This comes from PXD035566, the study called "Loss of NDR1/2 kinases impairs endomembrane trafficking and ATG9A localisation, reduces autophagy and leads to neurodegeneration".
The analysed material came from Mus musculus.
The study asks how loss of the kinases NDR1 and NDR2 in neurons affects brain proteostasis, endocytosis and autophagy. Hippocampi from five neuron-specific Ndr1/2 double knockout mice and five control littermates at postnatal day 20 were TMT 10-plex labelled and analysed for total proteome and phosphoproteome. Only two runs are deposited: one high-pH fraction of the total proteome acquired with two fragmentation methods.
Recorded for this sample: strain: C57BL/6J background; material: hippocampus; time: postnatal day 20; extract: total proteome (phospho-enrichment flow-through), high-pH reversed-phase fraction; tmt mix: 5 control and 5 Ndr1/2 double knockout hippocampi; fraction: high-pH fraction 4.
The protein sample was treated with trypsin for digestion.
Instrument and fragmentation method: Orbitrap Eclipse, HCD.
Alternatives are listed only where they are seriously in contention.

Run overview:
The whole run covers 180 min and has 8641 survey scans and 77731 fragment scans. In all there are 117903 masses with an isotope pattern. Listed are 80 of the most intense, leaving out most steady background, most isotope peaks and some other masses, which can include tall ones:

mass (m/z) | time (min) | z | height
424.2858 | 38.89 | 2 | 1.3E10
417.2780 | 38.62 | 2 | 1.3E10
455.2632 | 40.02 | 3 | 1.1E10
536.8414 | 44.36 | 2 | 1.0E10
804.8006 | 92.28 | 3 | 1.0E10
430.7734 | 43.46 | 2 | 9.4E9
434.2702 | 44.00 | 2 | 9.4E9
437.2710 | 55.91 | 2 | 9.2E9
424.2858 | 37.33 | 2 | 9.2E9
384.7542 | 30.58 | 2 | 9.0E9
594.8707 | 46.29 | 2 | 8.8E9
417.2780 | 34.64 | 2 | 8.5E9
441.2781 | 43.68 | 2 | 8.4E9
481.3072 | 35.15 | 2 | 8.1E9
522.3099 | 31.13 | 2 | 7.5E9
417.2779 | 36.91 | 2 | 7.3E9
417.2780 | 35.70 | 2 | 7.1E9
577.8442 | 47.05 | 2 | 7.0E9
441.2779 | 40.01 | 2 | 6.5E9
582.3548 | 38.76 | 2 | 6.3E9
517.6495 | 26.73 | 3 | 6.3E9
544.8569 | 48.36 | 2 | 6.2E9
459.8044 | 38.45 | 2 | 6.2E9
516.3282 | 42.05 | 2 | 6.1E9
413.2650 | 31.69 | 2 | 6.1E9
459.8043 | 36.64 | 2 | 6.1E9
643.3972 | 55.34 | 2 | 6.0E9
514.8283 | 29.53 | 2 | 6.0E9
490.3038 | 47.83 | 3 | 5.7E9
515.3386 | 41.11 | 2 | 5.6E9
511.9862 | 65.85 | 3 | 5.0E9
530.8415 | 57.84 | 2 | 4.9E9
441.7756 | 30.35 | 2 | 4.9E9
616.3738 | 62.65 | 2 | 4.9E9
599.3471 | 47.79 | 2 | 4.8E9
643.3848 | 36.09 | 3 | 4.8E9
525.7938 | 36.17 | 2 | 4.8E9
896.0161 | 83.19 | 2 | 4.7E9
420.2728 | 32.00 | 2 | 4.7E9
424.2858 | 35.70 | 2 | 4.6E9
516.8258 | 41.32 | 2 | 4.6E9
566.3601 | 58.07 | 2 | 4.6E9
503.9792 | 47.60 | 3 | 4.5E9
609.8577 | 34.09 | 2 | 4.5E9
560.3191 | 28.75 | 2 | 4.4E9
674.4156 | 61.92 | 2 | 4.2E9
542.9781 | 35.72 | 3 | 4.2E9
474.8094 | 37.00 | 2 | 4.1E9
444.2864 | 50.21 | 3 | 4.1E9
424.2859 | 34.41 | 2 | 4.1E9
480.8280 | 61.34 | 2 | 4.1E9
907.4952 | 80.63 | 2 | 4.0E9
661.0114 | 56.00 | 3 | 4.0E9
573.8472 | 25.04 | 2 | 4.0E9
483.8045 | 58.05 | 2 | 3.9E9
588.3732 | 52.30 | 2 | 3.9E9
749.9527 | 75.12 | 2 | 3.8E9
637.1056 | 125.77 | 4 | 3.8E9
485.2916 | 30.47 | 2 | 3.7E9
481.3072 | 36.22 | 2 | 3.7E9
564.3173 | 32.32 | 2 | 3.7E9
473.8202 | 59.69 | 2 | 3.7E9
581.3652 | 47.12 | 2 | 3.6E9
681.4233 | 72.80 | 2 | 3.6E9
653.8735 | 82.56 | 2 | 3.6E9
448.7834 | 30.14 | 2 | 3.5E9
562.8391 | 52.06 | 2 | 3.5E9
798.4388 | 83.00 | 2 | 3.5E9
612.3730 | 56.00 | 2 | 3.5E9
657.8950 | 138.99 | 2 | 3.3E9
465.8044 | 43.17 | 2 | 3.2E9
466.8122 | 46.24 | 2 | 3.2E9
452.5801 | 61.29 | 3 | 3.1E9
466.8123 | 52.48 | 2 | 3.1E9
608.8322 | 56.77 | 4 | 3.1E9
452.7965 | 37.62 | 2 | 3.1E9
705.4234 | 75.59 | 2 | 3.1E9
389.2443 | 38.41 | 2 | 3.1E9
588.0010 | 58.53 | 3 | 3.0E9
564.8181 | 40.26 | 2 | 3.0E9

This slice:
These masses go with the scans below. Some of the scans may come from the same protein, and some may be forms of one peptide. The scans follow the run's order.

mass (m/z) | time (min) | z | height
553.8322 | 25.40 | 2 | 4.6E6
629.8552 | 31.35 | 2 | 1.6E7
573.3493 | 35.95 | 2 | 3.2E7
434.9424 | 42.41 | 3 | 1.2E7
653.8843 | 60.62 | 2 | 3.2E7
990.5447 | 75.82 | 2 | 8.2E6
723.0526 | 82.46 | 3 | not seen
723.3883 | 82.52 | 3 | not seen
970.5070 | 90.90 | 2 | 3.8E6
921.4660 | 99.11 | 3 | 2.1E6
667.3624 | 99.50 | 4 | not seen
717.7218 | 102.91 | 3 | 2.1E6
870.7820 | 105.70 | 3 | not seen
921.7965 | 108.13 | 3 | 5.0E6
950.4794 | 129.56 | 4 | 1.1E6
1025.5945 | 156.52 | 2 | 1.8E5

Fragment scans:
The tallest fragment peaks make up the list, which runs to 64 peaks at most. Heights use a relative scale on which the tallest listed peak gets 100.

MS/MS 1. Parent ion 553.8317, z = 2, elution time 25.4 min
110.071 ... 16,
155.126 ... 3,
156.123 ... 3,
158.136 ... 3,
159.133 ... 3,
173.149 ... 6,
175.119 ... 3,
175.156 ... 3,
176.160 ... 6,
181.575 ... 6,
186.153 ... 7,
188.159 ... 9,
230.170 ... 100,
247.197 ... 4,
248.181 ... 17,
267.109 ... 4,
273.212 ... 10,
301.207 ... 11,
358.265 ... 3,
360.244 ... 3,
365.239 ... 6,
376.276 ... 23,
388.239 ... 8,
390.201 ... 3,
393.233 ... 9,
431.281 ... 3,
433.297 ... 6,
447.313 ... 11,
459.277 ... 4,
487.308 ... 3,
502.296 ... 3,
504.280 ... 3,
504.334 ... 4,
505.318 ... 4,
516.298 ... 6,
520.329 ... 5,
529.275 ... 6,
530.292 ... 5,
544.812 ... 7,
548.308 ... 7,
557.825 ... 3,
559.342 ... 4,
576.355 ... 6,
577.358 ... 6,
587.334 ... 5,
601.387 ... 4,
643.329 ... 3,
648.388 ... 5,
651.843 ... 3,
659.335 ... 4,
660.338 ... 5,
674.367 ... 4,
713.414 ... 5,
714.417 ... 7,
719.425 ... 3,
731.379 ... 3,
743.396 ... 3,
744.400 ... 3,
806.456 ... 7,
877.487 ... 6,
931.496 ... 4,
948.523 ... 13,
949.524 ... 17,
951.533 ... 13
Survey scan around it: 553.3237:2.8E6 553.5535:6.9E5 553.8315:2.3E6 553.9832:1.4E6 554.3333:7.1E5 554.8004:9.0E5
Proposed peptide: (tmt)-QTGSGAK(tmt)
Estimated confidence: 90%
From: Serine/arginine-rich splicing factor 12 (Srsf12, Q8C8K3)
Fragment annotation:
m/z 376.276: y1
m/z 447.313: y2
m/z 504.334: y3
m/z 648.388: y5
m/z 459.277: b2
m/z 516.298: b3
m/z 358.265: y1-18
m/z 487.308: y3-17
m/z 643.329: b5-17
m/z 431.281: a2
m/z 230.170: intact tag

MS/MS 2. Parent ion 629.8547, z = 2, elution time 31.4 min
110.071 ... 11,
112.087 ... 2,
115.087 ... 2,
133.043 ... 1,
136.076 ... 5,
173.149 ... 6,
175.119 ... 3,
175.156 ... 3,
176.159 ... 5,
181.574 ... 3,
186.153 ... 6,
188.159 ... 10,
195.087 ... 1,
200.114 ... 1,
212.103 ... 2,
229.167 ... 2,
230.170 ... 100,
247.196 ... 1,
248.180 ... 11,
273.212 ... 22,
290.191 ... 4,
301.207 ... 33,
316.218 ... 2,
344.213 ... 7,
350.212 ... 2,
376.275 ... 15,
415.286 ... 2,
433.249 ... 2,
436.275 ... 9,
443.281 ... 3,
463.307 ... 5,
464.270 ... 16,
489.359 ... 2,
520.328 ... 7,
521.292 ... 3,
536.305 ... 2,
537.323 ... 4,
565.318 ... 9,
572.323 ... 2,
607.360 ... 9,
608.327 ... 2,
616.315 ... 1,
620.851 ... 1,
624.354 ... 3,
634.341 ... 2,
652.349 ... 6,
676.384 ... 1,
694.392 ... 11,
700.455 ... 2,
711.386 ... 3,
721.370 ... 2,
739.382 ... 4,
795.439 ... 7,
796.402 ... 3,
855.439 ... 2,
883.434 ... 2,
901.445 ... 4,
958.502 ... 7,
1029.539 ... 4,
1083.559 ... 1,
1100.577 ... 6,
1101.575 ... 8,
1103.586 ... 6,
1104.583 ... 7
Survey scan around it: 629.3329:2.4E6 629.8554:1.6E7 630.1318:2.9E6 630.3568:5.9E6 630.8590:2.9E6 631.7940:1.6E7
Proposed peptide: (tmt)-AYTSSGSK(tmt)
Estimated confidence: 99%
From: Serine/arginine-rich splicing factor 12 (Srsf12, Q8C8K3)
Fragment annotation:
m/z 376.275: y1
m/z 463.307: y2
m/z 520.328: y3
m/z 607.360: y4
m/z 694.392: y5
m/z 795.439: y6
m/z 958.502: y7
m/z 301.207: b1
m/z 464.270: b2
m/z 565.318: b3
m/z 652.349: b4
m/z 739.382: b5
m/z 796.402: b6
m/z 883.434: b7
m/z 676.384: y5-18
m/z 634.341: b4-18
m/z 721.370: b5-18
m/z 273.212: a1
m/z 436.275: a2
m/z 537.323: a3
m/z 624.354: a4
m/z 711.386: a5
m/z 855.439: a7
m/z 620.851: p-18^2
m/z 136.076: imm Y
m/z 230.170: intact tag

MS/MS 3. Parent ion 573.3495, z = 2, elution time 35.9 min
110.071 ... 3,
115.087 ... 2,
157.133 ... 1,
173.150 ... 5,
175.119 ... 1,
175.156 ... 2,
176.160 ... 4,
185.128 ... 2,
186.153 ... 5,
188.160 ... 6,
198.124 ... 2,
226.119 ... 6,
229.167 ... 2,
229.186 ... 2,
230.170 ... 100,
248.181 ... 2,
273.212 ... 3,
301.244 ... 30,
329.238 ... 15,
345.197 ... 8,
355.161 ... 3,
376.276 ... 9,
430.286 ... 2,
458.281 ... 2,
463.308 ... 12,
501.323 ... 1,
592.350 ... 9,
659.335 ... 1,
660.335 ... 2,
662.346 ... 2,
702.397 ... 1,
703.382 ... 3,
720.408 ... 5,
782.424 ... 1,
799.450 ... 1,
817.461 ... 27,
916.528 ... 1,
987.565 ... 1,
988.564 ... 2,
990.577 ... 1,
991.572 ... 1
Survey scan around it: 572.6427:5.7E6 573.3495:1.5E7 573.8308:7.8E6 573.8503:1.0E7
Proposed peptide: unknown

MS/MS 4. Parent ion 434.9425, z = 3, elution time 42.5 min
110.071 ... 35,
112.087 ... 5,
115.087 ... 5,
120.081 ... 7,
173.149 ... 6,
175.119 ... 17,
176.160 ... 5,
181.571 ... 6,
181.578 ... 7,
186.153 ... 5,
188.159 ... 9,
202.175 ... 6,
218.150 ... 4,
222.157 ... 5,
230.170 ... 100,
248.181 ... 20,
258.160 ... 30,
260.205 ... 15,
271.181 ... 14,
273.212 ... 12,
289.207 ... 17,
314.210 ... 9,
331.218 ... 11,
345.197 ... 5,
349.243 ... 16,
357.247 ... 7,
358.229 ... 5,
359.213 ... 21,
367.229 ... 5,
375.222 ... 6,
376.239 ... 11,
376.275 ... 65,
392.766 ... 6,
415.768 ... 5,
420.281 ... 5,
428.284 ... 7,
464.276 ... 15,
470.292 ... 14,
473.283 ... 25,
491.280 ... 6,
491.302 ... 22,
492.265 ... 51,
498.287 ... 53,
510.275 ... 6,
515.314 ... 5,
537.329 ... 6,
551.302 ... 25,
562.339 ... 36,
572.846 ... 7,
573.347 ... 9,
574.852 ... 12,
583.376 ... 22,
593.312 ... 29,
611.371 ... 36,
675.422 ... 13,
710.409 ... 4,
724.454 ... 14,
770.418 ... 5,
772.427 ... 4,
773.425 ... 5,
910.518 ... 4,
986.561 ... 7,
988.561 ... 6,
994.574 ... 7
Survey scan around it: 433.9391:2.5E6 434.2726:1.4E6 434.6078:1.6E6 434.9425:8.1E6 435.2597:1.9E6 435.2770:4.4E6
Proposed peptide: (tmt)-ERILADK(tmt)
Estimated confidence: 99%
From: 26S proteasome non-ATPase regulatory subunit 10 (Psmd10, Q9Z2X2)
Fragment annotation:
m/z 376.275: y1
m/z 491.302: y2
m/z 562.339: y3
m/z 675.422: y4
m/z 359.213: b1
m/z 515.314: b2
m/z 258.160: b2^2
m/z 464.276: b6^2
m/z 498.287: b2-17
m/z 611.371: b3-17
m/z 724.454: b4-17
m/z 910.518: b6-17
m/z 331.218: a1
m/z 112.087: imm R-17
m/z 230.170: intact tag

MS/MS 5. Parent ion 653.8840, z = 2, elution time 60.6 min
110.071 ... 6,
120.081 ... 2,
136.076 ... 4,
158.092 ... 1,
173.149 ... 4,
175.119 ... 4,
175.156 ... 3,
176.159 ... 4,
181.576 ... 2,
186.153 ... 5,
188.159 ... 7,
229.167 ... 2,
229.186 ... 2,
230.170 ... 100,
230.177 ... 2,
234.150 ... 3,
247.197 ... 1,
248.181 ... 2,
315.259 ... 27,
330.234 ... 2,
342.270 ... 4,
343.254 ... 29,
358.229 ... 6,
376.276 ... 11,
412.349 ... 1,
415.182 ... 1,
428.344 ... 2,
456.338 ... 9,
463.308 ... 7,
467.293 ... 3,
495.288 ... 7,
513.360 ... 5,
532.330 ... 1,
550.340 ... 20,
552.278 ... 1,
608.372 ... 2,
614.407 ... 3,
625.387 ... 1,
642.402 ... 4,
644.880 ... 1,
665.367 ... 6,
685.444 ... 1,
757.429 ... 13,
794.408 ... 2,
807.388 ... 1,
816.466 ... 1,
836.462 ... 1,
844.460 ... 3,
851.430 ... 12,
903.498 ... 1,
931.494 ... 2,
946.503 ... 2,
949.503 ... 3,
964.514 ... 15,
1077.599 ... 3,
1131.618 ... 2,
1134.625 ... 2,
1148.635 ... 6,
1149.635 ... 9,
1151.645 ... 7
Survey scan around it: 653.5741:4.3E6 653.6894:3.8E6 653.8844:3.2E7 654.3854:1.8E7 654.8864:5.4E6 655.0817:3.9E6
Proposed peptide: (tmt)-ILGEDSSK(tmt)
Estimated confidence: 99%
From: Serpin B6 (Serpinb6, Q60854)
Fragment annotation:
m/z 376.276: y1
m/z 463.308: y2
m/z 550.340: y3
m/z 665.367: y4
m/z 794.408: y5
m/z 851.430: y6
m/z 964.514: y7
m/z 343.254: b1
m/z 456.338: b2
m/z 513.360: b3
m/z 642.402: b4
m/z 757.429: b5
m/z 844.460: b6
m/z 931.494: b7
m/z 532.330: y3-18
m/z 946.503: y7-18
m/z 315.259: a1
m/z 428.344: a2
m/z 614.407: a4
m/z 816.466: a6
m/z 903.498: a7
m/z 644.880: p-18^2
m/z 415.182: internal LGED
m/z 230.170: intact tag

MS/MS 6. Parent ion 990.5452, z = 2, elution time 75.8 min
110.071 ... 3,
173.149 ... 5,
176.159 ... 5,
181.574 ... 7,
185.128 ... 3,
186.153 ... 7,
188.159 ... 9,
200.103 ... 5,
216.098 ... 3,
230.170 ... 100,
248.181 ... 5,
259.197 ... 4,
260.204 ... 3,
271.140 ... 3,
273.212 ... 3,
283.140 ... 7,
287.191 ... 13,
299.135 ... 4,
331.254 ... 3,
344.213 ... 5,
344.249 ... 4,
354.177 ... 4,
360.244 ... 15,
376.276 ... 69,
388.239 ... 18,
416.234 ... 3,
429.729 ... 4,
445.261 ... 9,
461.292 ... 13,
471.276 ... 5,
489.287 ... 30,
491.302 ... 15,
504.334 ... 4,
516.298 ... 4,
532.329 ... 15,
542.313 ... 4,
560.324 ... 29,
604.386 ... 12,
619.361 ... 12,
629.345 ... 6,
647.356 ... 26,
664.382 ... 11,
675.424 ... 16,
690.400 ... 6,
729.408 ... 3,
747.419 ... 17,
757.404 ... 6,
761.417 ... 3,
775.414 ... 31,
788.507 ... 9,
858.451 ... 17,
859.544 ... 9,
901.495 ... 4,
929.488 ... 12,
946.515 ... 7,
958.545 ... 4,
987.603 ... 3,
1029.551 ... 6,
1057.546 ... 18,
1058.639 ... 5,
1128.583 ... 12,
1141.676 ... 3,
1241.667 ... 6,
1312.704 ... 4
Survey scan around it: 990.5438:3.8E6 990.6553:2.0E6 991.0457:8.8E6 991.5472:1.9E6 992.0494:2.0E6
Proposed peptide: (tmt)-GTTASQM(ox)AQALALDK(tmt)
Estimated confidence: 99%
From: Serpin B6 (Serpinb6, Q60854)
Fragment annotation:
m/z 376.276: y1
m/z 491.302: y2
m/z 604.386: y3
m/z 675.424: y4
m/z 788.507: y5
m/z 859.544: y6
m/z 987.603: y7
m/z 1058.639: y8
m/z 287.191: b1
m/z 388.239: b2
m/z 489.287: b3
m/z 560.324: b4
m/z 647.356: b5
m/z 775.414: b6
m/z 1141.676: y9-64
m/z 471.276: b3-18
m/z 542.313: b4-18
m/z 629.345: b5-18
m/z 757.404: b6-18
m/z 858.451: b7-64
m/z 929.488: b8-64
m/z 1057.546: b9-64
m/z 1128.583: b10-64
m/z 1241.667: b11-64
m/z 1312.704: b12-64
m/z 259.197: a1
m/z 360.244: a2
m/z 461.292: a3
m/z 532.329: a4
m/z 619.361: a5
m/z 747.419: a6
m/z 958.545: p-64^2
m/z 185.128: internal AL
m/z 200.103: internal AQ
m/z 216.098: internal SQ
m/z 271.140: internal AQA
m/z 230.170: intact tag

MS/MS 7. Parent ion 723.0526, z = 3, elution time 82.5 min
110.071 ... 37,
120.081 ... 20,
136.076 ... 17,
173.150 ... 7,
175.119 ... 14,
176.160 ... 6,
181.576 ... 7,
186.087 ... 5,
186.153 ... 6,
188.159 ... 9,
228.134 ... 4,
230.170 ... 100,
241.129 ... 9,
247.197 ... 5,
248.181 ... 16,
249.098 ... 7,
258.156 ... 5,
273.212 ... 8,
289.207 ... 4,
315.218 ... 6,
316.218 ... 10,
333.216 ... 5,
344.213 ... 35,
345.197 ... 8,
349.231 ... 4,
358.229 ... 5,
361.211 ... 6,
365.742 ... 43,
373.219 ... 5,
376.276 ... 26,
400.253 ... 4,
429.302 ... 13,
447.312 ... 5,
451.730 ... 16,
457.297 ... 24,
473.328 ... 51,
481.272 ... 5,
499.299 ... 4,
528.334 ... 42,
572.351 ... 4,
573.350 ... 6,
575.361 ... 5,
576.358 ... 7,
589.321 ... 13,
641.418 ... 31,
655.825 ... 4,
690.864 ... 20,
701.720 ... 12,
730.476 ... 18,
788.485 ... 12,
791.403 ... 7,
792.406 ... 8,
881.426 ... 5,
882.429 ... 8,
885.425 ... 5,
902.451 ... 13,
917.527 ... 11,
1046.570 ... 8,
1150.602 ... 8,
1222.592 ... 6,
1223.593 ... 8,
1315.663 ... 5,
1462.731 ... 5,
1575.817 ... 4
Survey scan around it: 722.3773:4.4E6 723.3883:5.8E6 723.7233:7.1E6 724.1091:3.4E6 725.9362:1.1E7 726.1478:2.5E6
Proposed peptide: (tmt)-NLALFEEEM(ox)DTRPK(tmt)
Estimated confidence: 99%
From: Solute carrier family 12 member 6 (Slc12a6, Q924N4)
Fragment annotation:
m/z 376.276: y1
m/z 473.328: y2
m/z 315.218: y3^2
m/z 730.476: y4
m/z 365.742: y4^2
m/z 344.213: b1
m/z 457.297: b2
m/z 528.334: b3
m/z 641.418: b4
m/z 788.485: b5
m/z 917.527: b6
m/z 1046.570: b7
m/z 1315.663: y9-64
m/z 1462.731: y10-64
m/z 1575.817: y11-64
m/z 316.218: a1
m/z 429.302: a2
m/z 701.720: p-64^3
m/z 258.156: internal TR
m/z 120.081: imm F
m/z 230.170: intact tag

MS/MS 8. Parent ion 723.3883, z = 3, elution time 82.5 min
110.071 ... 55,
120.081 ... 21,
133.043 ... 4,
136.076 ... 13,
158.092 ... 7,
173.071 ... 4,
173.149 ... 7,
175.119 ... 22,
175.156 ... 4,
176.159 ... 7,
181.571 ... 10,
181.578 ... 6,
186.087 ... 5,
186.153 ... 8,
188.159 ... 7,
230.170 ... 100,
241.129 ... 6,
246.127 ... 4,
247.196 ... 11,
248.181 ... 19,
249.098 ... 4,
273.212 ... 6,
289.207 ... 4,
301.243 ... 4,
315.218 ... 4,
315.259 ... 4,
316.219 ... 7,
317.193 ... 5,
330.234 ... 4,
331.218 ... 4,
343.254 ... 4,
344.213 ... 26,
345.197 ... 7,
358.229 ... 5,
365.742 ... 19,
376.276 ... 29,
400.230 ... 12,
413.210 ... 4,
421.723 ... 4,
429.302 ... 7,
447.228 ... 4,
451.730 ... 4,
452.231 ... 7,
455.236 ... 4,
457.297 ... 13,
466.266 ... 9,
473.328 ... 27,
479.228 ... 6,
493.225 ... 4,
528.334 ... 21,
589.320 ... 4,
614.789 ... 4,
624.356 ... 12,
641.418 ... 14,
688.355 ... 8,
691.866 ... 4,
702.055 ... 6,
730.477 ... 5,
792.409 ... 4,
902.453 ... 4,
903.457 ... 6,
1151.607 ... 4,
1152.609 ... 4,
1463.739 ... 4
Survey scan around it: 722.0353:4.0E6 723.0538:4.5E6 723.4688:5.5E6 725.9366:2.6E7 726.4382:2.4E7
Proposed peptide: (tmt)-NLALFEEEM(ox)DTRPK(tmt) via the M+1 peak
Estimated confidence: 99%
From: Solute carrier family 12 member 6 (Slc12a6, Q924N4)
Fragment annotation:
m/z 376.276: y1
m/z 473.328: y2
m/z 315.218: y3^2
m/z 730.477: y4
m/z 365.742: y4^2
m/z 344.213: b1
m/z 457.297: b2
m/z 528.334: b3
m/z 641.418: b4
m/z 316.219: a1
m/z 429.302: a2
m/z 120.081: imm F
m/z 230.170: intact tag

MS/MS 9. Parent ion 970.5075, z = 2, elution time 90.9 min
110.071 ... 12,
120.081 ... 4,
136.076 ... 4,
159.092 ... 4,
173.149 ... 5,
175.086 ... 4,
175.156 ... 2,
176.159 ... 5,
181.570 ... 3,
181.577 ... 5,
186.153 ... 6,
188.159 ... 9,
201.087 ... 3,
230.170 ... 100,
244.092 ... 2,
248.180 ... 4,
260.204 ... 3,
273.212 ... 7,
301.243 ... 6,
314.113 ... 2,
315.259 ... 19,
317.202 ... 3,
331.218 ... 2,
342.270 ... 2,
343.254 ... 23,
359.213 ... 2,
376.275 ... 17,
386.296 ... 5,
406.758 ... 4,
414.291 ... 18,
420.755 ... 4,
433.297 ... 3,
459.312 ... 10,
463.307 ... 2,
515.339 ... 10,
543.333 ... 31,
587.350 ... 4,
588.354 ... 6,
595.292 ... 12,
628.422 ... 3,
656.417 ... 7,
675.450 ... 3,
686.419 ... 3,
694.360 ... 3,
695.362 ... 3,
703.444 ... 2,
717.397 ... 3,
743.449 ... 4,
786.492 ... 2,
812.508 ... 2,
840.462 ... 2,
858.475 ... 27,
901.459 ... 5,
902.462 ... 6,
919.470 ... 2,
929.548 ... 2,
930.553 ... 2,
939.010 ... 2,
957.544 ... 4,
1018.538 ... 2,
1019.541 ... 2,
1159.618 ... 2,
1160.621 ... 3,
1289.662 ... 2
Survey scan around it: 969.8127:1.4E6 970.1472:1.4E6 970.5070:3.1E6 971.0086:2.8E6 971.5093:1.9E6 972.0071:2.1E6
Proposed peptide: not identified

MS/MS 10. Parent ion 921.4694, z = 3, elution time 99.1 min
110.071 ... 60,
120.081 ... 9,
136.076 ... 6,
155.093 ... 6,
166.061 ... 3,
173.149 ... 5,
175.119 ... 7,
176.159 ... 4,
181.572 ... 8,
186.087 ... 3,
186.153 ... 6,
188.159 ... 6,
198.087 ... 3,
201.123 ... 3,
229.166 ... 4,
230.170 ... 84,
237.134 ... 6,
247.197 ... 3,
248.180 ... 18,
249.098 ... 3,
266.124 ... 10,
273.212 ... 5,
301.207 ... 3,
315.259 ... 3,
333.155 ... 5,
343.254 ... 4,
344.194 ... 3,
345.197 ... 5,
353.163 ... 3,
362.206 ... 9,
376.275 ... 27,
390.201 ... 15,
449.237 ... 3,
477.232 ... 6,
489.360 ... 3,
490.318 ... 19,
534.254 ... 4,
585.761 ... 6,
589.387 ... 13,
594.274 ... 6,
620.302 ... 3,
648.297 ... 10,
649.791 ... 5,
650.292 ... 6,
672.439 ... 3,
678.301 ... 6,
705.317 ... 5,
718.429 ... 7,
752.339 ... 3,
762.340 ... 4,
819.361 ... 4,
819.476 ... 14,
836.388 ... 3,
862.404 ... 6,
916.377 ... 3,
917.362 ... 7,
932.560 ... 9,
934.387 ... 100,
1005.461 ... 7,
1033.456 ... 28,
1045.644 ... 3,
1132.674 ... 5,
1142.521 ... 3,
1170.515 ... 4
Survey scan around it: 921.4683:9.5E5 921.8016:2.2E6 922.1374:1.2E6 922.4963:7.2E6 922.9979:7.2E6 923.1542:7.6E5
Proposed peptide: (tmt)-C(cam)SGNGGGDVHQGFQSLLTEVNK(tmt)
Estimated confidence: 99%
From: Serpin B6 (Serpinb6, Q60854)
Fragment annotation:
m/z 376.275: y1
m/z 490.318: y2
m/z 589.387: y3
m/z 718.429: y4
m/z 819.476: y5
m/z 932.560: y6
m/z 1045.644: y7
m/z 1132.674: y8
m/z 390.201: b1
m/z 477.232: b2
m/z 534.254: b3
m/z 648.297: b4
m/z 705.317: b5
m/z 762.340: b6
m/z 819.361: b7
m/z 934.387: b8
m/z 1033.456: b9
m/z 1170.515: b10
m/z 585.761: b10^2
m/z 649.791: b11^2
m/z 678.301: b12^2
m/z 916.377: b8-18
m/z 917.362: b8-17
m/z 362.206: a1
m/z 449.237: a2
m/z 620.302: a4
m/z 1005.461: a9
m/z 1142.521: a10
m/z 186.087: internal QG
m/z 201.123: internal SL
m/z 237.134: internal VH
m/z 266.124: internal HQ
m/z 333.155: internal QGF
m/z 110.071: imm H
m/z 120.081: imm F
m/z 230.170: intact tag
m/z 650.292: b11^2 13C

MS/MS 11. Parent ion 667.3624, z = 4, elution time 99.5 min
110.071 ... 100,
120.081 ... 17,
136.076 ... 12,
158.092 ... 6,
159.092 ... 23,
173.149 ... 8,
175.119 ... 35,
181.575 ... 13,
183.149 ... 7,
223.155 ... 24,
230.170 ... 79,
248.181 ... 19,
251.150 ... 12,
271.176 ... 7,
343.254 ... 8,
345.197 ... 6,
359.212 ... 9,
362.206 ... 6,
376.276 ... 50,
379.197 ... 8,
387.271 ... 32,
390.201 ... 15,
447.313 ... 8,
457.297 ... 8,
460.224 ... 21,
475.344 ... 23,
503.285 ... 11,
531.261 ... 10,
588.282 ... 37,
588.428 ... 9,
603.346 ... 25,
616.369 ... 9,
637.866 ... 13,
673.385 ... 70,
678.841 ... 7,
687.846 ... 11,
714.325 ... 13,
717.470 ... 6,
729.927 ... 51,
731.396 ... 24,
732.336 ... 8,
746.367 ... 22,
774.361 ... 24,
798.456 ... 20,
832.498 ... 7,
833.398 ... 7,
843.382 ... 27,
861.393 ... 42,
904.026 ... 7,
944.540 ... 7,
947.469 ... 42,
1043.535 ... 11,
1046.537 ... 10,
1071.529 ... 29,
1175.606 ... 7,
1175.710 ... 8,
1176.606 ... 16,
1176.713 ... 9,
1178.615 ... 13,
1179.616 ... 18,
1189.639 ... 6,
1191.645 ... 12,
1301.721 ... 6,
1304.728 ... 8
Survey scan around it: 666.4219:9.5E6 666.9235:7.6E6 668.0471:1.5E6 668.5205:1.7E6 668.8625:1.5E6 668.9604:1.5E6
Proposed peptide: (tmt)-DDAGWSPLHIAASAGRDEIVK(tmt)
Estimated confidence: 99%
From: 26S proteasome non-ATPase regulatory subunit 10 (Psmd10, Q9Z2X2)
Fragment annotation:
m/z 376.276: y1
m/z 475.344: y2
m/z 588.428: y3
m/z 717.470: y4
m/z 832.498: y5
m/z 637.866: y10^2
m/z 673.385: y11^2
m/z 729.927: y12^2
m/z 798.456: y13^2
m/z 345.197: b1
m/z 460.224: b2
m/z 531.261: b3
m/z 588.282: b4
m/z 774.361: b5
m/z 861.393: b6
m/z 1071.529: b8
m/z 843.382: b6-18
m/z 746.367: a5
m/z 833.398: a6
m/z 1043.535: a8
m/z 223.155: internal LH-28
m/z 251.150: internal LH
m/z 110.071: imm H
m/z 159.092: imm W
m/z 230.170: intact tag

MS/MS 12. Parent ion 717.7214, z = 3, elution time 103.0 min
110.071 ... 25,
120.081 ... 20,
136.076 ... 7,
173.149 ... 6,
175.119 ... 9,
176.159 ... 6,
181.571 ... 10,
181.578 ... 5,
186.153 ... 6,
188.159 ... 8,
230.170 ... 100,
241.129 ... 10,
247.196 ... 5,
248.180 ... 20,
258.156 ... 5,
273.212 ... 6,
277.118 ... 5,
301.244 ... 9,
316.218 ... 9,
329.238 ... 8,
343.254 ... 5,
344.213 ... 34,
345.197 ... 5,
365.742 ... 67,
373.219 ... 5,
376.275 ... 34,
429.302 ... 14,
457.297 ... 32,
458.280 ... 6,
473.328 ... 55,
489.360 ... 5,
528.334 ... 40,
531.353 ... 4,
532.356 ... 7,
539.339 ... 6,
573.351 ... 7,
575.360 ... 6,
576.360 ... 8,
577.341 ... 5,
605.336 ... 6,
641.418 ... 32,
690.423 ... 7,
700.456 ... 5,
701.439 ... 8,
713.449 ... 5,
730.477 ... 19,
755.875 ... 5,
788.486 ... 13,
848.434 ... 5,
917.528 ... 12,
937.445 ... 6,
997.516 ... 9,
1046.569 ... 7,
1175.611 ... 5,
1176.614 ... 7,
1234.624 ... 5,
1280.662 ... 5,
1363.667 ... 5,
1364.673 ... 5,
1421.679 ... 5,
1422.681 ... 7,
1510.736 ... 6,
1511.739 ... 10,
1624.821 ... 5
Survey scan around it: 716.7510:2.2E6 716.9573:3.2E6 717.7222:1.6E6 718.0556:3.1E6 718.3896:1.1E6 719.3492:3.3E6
Relative to scan 7, the neutral mass is about 15.99 Da lighter. The peaks in common include scan 7's b4, b5, b6, b7, y1, y2, y4 and y4^2.
Proposed peptide: (tmt)-NLALFEEEMDTRPK(tmt)
Estimated confidence: 99%
From: Solute carrier family 12 member 6 (Slc12a6, Q924N4)
Fragment annotation:
m/z 376.275: y1
m/z 473.328: y2
m/z 730.477: y4
m/z 365.742: y4^2
m/z 1234.624: y8
m/z 1363.667: y9
m/z 1510.736: y10
m/z 755.875: y10^2
m/z 344.213: b1
m/z 457.297: b2
m/z 528.334: b3
m/z 641.418: b4
m/z 788.486: b5
m/z 917.528: b6
m/z 1046.569: b7
m/z 1175.611: b8
m/z 1421.679: b10
m/z 713.449: y4-17
m/z 316.218: a1
m/z 429.302: a2
m/z 258.156: internal TR
m/z 277.118: internal FE
m/z 120.081: imm F
m/z 230.170: intact tag
m/z 1176.614: b8 13C
m/z 1364.673: y9 13C
m/z 1422.681: b10 13C
m/z 1511.739: y10 13C

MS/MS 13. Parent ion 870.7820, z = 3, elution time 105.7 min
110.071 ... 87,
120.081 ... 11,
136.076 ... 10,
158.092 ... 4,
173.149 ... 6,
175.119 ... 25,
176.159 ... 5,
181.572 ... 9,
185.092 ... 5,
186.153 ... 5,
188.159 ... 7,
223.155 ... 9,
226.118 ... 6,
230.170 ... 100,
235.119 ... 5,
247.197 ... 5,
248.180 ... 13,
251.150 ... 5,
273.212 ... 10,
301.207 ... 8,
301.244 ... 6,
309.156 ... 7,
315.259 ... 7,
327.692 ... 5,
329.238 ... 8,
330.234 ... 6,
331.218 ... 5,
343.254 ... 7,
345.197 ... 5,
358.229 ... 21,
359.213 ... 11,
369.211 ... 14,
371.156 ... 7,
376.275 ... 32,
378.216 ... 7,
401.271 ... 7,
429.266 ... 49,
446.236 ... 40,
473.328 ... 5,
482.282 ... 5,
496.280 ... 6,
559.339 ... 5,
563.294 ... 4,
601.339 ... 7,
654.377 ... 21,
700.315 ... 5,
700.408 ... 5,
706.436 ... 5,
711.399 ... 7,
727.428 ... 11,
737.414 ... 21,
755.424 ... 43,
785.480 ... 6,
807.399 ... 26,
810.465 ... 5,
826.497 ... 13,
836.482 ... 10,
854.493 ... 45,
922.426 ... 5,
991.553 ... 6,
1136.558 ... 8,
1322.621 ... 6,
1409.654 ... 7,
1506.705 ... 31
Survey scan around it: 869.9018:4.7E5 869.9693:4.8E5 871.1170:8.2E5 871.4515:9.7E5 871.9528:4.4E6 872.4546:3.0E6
Proposed peptide: (tmt)-QAPQTVHLPSGETLDVFDAAER
Estimated confidence: 99%
From: Cytoplasmic aconitate hydratase (Aco1, P28271)
Fragment annotation:
m/z 175.119: y1
m/z 446.236: y4
m/z 807.399: y7
m/z 922.426: y8
m/z 1136.558: y10
m/z 1322.621: y12
m/z 1409.654: y13
m/z 1506.705: y14
m/z 358.229: b1
m/z 429.266: b2
m/z 654.377: b4
m/z 755.424: b5
m/z 854.493: b6
m/z 991.553: b7
m/z 496.280: b7^2
m/z 158.092: y1-17
m/z 737.414: b5-18
m/z 836.482: b6-18
m/z 330.234: a1
m/z 401.271: a2
m/z 727.428: a5
m/z 826.497: a6
m/z 185.092: internal PS
m/z 223.155: internal HL-28
m/z 226.118: internal PQ
m/z 251.150: internal HL
m/z 371.156: internal PSGE
m/z 563.294: internal PQTVH
m/z 110.071: imm H
m/z 120.081: imm F
m/z 230.170: intact tag

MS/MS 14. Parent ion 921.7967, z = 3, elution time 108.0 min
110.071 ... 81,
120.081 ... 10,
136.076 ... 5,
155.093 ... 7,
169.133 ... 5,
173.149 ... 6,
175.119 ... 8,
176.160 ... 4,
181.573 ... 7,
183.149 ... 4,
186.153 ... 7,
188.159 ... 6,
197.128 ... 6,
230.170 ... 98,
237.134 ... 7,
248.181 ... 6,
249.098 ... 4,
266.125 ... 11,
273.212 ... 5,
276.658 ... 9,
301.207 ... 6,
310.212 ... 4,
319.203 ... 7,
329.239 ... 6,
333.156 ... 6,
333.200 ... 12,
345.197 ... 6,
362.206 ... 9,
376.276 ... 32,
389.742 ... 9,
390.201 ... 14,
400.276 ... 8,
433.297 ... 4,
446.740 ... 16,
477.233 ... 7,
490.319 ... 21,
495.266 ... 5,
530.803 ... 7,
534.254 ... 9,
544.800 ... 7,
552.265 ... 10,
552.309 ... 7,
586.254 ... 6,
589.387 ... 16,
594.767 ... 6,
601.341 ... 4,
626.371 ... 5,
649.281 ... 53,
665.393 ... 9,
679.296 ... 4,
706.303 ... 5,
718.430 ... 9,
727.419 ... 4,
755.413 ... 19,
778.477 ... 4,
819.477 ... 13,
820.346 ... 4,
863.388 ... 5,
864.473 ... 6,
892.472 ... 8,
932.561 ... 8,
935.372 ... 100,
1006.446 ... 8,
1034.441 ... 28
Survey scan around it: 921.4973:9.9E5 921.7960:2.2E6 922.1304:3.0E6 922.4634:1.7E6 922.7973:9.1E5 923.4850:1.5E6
Compared with scan 10, the neutral mass is about 0.98 Da heavier. Shared peaks include scan 10's b2, b3, y1, y2, y3, y4, y5 and y6. Shifted by that mass: that scan's b4 to 649.281, b5 to 706.303, b7 to 820.346, b8 to 935.372, b9 to 1034.441.
Proposed peptide: (tmt)-C(cam)SGN(deam)GGGDVHQGFQSLLTEVNK(tmt)
Estimated confidence: 99%
From: Serpin B6 (Serpinb6, Q60854)
Fragment annotation:
m/z 376.276: y1
m/z 490.319: y2
m/z 589.387: y3
m/z 718.430: y4
m/z 819.477: y5
m/z 932.561: y6
m/z 390.201: b1
m/z 477.233: b2
m/z 534.254: b3
m/z 649.281: b4
m/z 706.303: b5
m/z 820.346: b7
m/z 935.372: b8
m/z 1034.441: b9
m/z 586.254: b10^2
m/z 362.206: a1
m/z 1006.446: a9
m/z 237.134: internal VH
m/z 266.125: internal HQ
m/z 333.156: internal QGF
m/z 110.071: imm H
m/z 120.081: imm F
m/z 230.170: intact tag

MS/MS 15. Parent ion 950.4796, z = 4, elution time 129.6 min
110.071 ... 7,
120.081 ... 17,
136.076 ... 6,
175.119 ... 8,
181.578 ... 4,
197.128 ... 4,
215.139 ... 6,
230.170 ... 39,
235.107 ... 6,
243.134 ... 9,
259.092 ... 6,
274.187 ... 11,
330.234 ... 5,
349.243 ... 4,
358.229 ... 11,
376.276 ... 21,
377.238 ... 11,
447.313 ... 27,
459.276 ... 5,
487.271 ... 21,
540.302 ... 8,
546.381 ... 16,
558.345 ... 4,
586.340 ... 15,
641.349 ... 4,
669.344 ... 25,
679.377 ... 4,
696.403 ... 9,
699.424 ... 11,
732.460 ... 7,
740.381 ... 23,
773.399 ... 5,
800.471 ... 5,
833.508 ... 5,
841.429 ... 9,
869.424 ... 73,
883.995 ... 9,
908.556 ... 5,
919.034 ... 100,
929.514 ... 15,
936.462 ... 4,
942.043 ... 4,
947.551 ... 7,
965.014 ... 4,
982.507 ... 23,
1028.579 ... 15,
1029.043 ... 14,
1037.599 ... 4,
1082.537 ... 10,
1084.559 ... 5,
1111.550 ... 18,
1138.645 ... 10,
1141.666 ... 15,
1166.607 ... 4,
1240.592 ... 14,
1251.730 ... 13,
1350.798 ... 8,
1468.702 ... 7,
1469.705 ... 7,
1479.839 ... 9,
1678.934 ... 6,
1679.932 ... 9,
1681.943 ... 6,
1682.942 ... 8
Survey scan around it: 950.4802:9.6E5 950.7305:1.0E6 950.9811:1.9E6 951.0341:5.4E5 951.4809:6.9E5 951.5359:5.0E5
Proposed peptide: (tmt)-FYEAELEELDFQGATEESRQHINTWVAK(tmt)
Estimated confidence: 99%
From: Serpin B6 (Serpinb6, Q60854)
Fragment annotation:
m/z 376.276: y1
m/z 447.313: y2
m/z 546.381: y3
m/z 732.460: y4
m/z 833.508: y5
m/z 947.551: y6
m/z 377.238: b1
m/z 540.302: b2
m/z 669.344: b3
m/z 740.381: b4
m/z 869.424: b5
m/z 982.507: b6
m/z 1111.550: b7
m/z 1240.592: b8
m/z 1468.702: b10
m/z 349.243: a1
m/z 641.349: a3
m/z 841.429: a5
m/z 215.139: internal EL-28
m/z 243.134: internal EL
m/z 259.092: internal EE
m/z 110.071: imm H
m/z 120.081: imm F
m/z 136.076: imm Y
m/z 230.170: intact tag
m/z 1469.705: b10 13C
Probable co-eluting peptide: (tmt)-QEVLTEVIPM(ox)LEVR (2+), giving y1 175.119, y2 274.187, b2 487.271, b3 586.340, b4 699.424, b5 800.471, b6 929.514, b7 1028.579, b8 1141.666

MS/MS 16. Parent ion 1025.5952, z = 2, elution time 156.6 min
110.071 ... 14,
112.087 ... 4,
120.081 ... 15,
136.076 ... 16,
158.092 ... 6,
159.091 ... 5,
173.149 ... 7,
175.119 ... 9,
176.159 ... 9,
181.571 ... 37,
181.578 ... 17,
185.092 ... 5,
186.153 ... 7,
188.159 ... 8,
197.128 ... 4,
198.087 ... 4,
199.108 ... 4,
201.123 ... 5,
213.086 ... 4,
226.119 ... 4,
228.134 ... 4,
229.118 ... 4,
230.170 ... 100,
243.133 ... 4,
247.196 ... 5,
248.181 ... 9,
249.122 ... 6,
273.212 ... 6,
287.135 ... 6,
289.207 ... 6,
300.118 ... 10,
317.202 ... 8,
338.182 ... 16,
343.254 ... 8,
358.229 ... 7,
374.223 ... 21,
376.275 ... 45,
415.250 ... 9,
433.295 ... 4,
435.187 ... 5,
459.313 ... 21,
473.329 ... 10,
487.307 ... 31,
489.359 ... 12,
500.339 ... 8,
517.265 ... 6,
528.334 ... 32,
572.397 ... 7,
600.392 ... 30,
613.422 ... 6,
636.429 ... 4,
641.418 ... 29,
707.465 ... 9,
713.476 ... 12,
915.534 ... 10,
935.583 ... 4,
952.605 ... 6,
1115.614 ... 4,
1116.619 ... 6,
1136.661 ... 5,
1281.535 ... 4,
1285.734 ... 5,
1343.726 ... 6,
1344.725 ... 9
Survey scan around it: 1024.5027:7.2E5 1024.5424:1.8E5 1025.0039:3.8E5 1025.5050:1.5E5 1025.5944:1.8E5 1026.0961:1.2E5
Proposed peptide: (tmt)-SGILISDAELDAFLK(tmt)
Estimated confidence: 99%
From: Zinc finger FYVE domain-containing protein 16 (Zfyve16, Q80U44)
Fragment annotation:
m/z 376.275: y1
m/z 489.359: y2
m/z 636.429: y3
m/z 707.465: y4
m/z 935.583: y6
m/z 317.202: b1
m/z 374.223: b2
m/z 487.307: b3
m/z 600.392: b4
m/z 713.476: b5
m/z 915.534: b7
m/z 1115.614: b9
m/z 1343.726: b11
m/z 289.207: a1
m/z 459.313: a3
m/z 572.397: a4
m/z 120.081: imm F
m/z 230.170: intact tag
m/z 1344.725: b11 13C

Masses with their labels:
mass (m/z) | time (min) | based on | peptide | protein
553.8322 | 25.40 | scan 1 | (tmt)-QTGSGAK(tmt) | Srsf12
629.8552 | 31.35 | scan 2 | (tmt)-AYTSSGSK(tmt) | Srsf12
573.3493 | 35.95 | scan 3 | unknown | -
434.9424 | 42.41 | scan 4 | (tmt)-ERILADK(tmt) | Psmd10
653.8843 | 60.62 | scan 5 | (tmt)-ILGEDSSK(tmt) | Serpinb6
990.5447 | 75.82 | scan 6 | (tmt)-GTTASQM(ox)AQALALDK(tmt) | Serpinb6
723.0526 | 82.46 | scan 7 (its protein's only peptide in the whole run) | (tmt)-NLALFEEEM(ox)DTRPK(tmt) | Slc12a6 (rests on one peptide)
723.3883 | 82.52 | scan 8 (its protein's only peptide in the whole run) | (tmt)-NLALFEEEM(ox)DTRPK(tmt) via the M+1 peak | Slc12a6 (rests on one peptide)
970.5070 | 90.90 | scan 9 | unknown | -
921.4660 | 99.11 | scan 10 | (tmt)-C(cam)SGNGGGDVHQGFQSLLTEVNK(tmt) | Serpinb6
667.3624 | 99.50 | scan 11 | (tmt)-DDAGWSPLHIAASAGRDEIVK(tmt) | Psmd10
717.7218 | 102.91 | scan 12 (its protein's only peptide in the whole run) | (tmt)-NLALFEEEMDTRPK(tmt) | Slc12a6 (rests on one peptide)
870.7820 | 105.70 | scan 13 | (tmt)-QAPQTVHLPSGETLDVFDAAER | Aco1
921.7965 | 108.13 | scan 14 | (tmt)-C(cam)SGN(deam)GGGDVHQGFQSLLTEVNK(tmt) | Serpinb6
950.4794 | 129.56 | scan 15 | (tmt)-FYEAELEELDFQGATEESRQHINTWVAK(tmt) | Serpinb6
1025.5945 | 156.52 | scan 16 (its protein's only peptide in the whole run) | (tmt)-SGILISDAELDAFLK(tmt) | Zfyve16 (rests on one peptide)

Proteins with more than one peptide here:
- Scans 1 and 2: 2 peptides of Serine/arginine-rich splicing factor 12 (Srsf12, Q8C8K3). These scans cover residues 208-214 and 235-242 of its 266 residues.
- Scans 4 and 11: 2 peptides of 26S proteasome non-ATPase regulatory subunit 10 (Psmd10, Q9Z2X2). These scans cover residues 24-30 and 70-90 of its 231 residues.
- Scans 5, 6, 10, 14 and 15: 4 peptides of Serpin B6 (Serpinb6, Q60854). These scans cover residues 18-25, 47-83 and 115-142 of its 378 residues.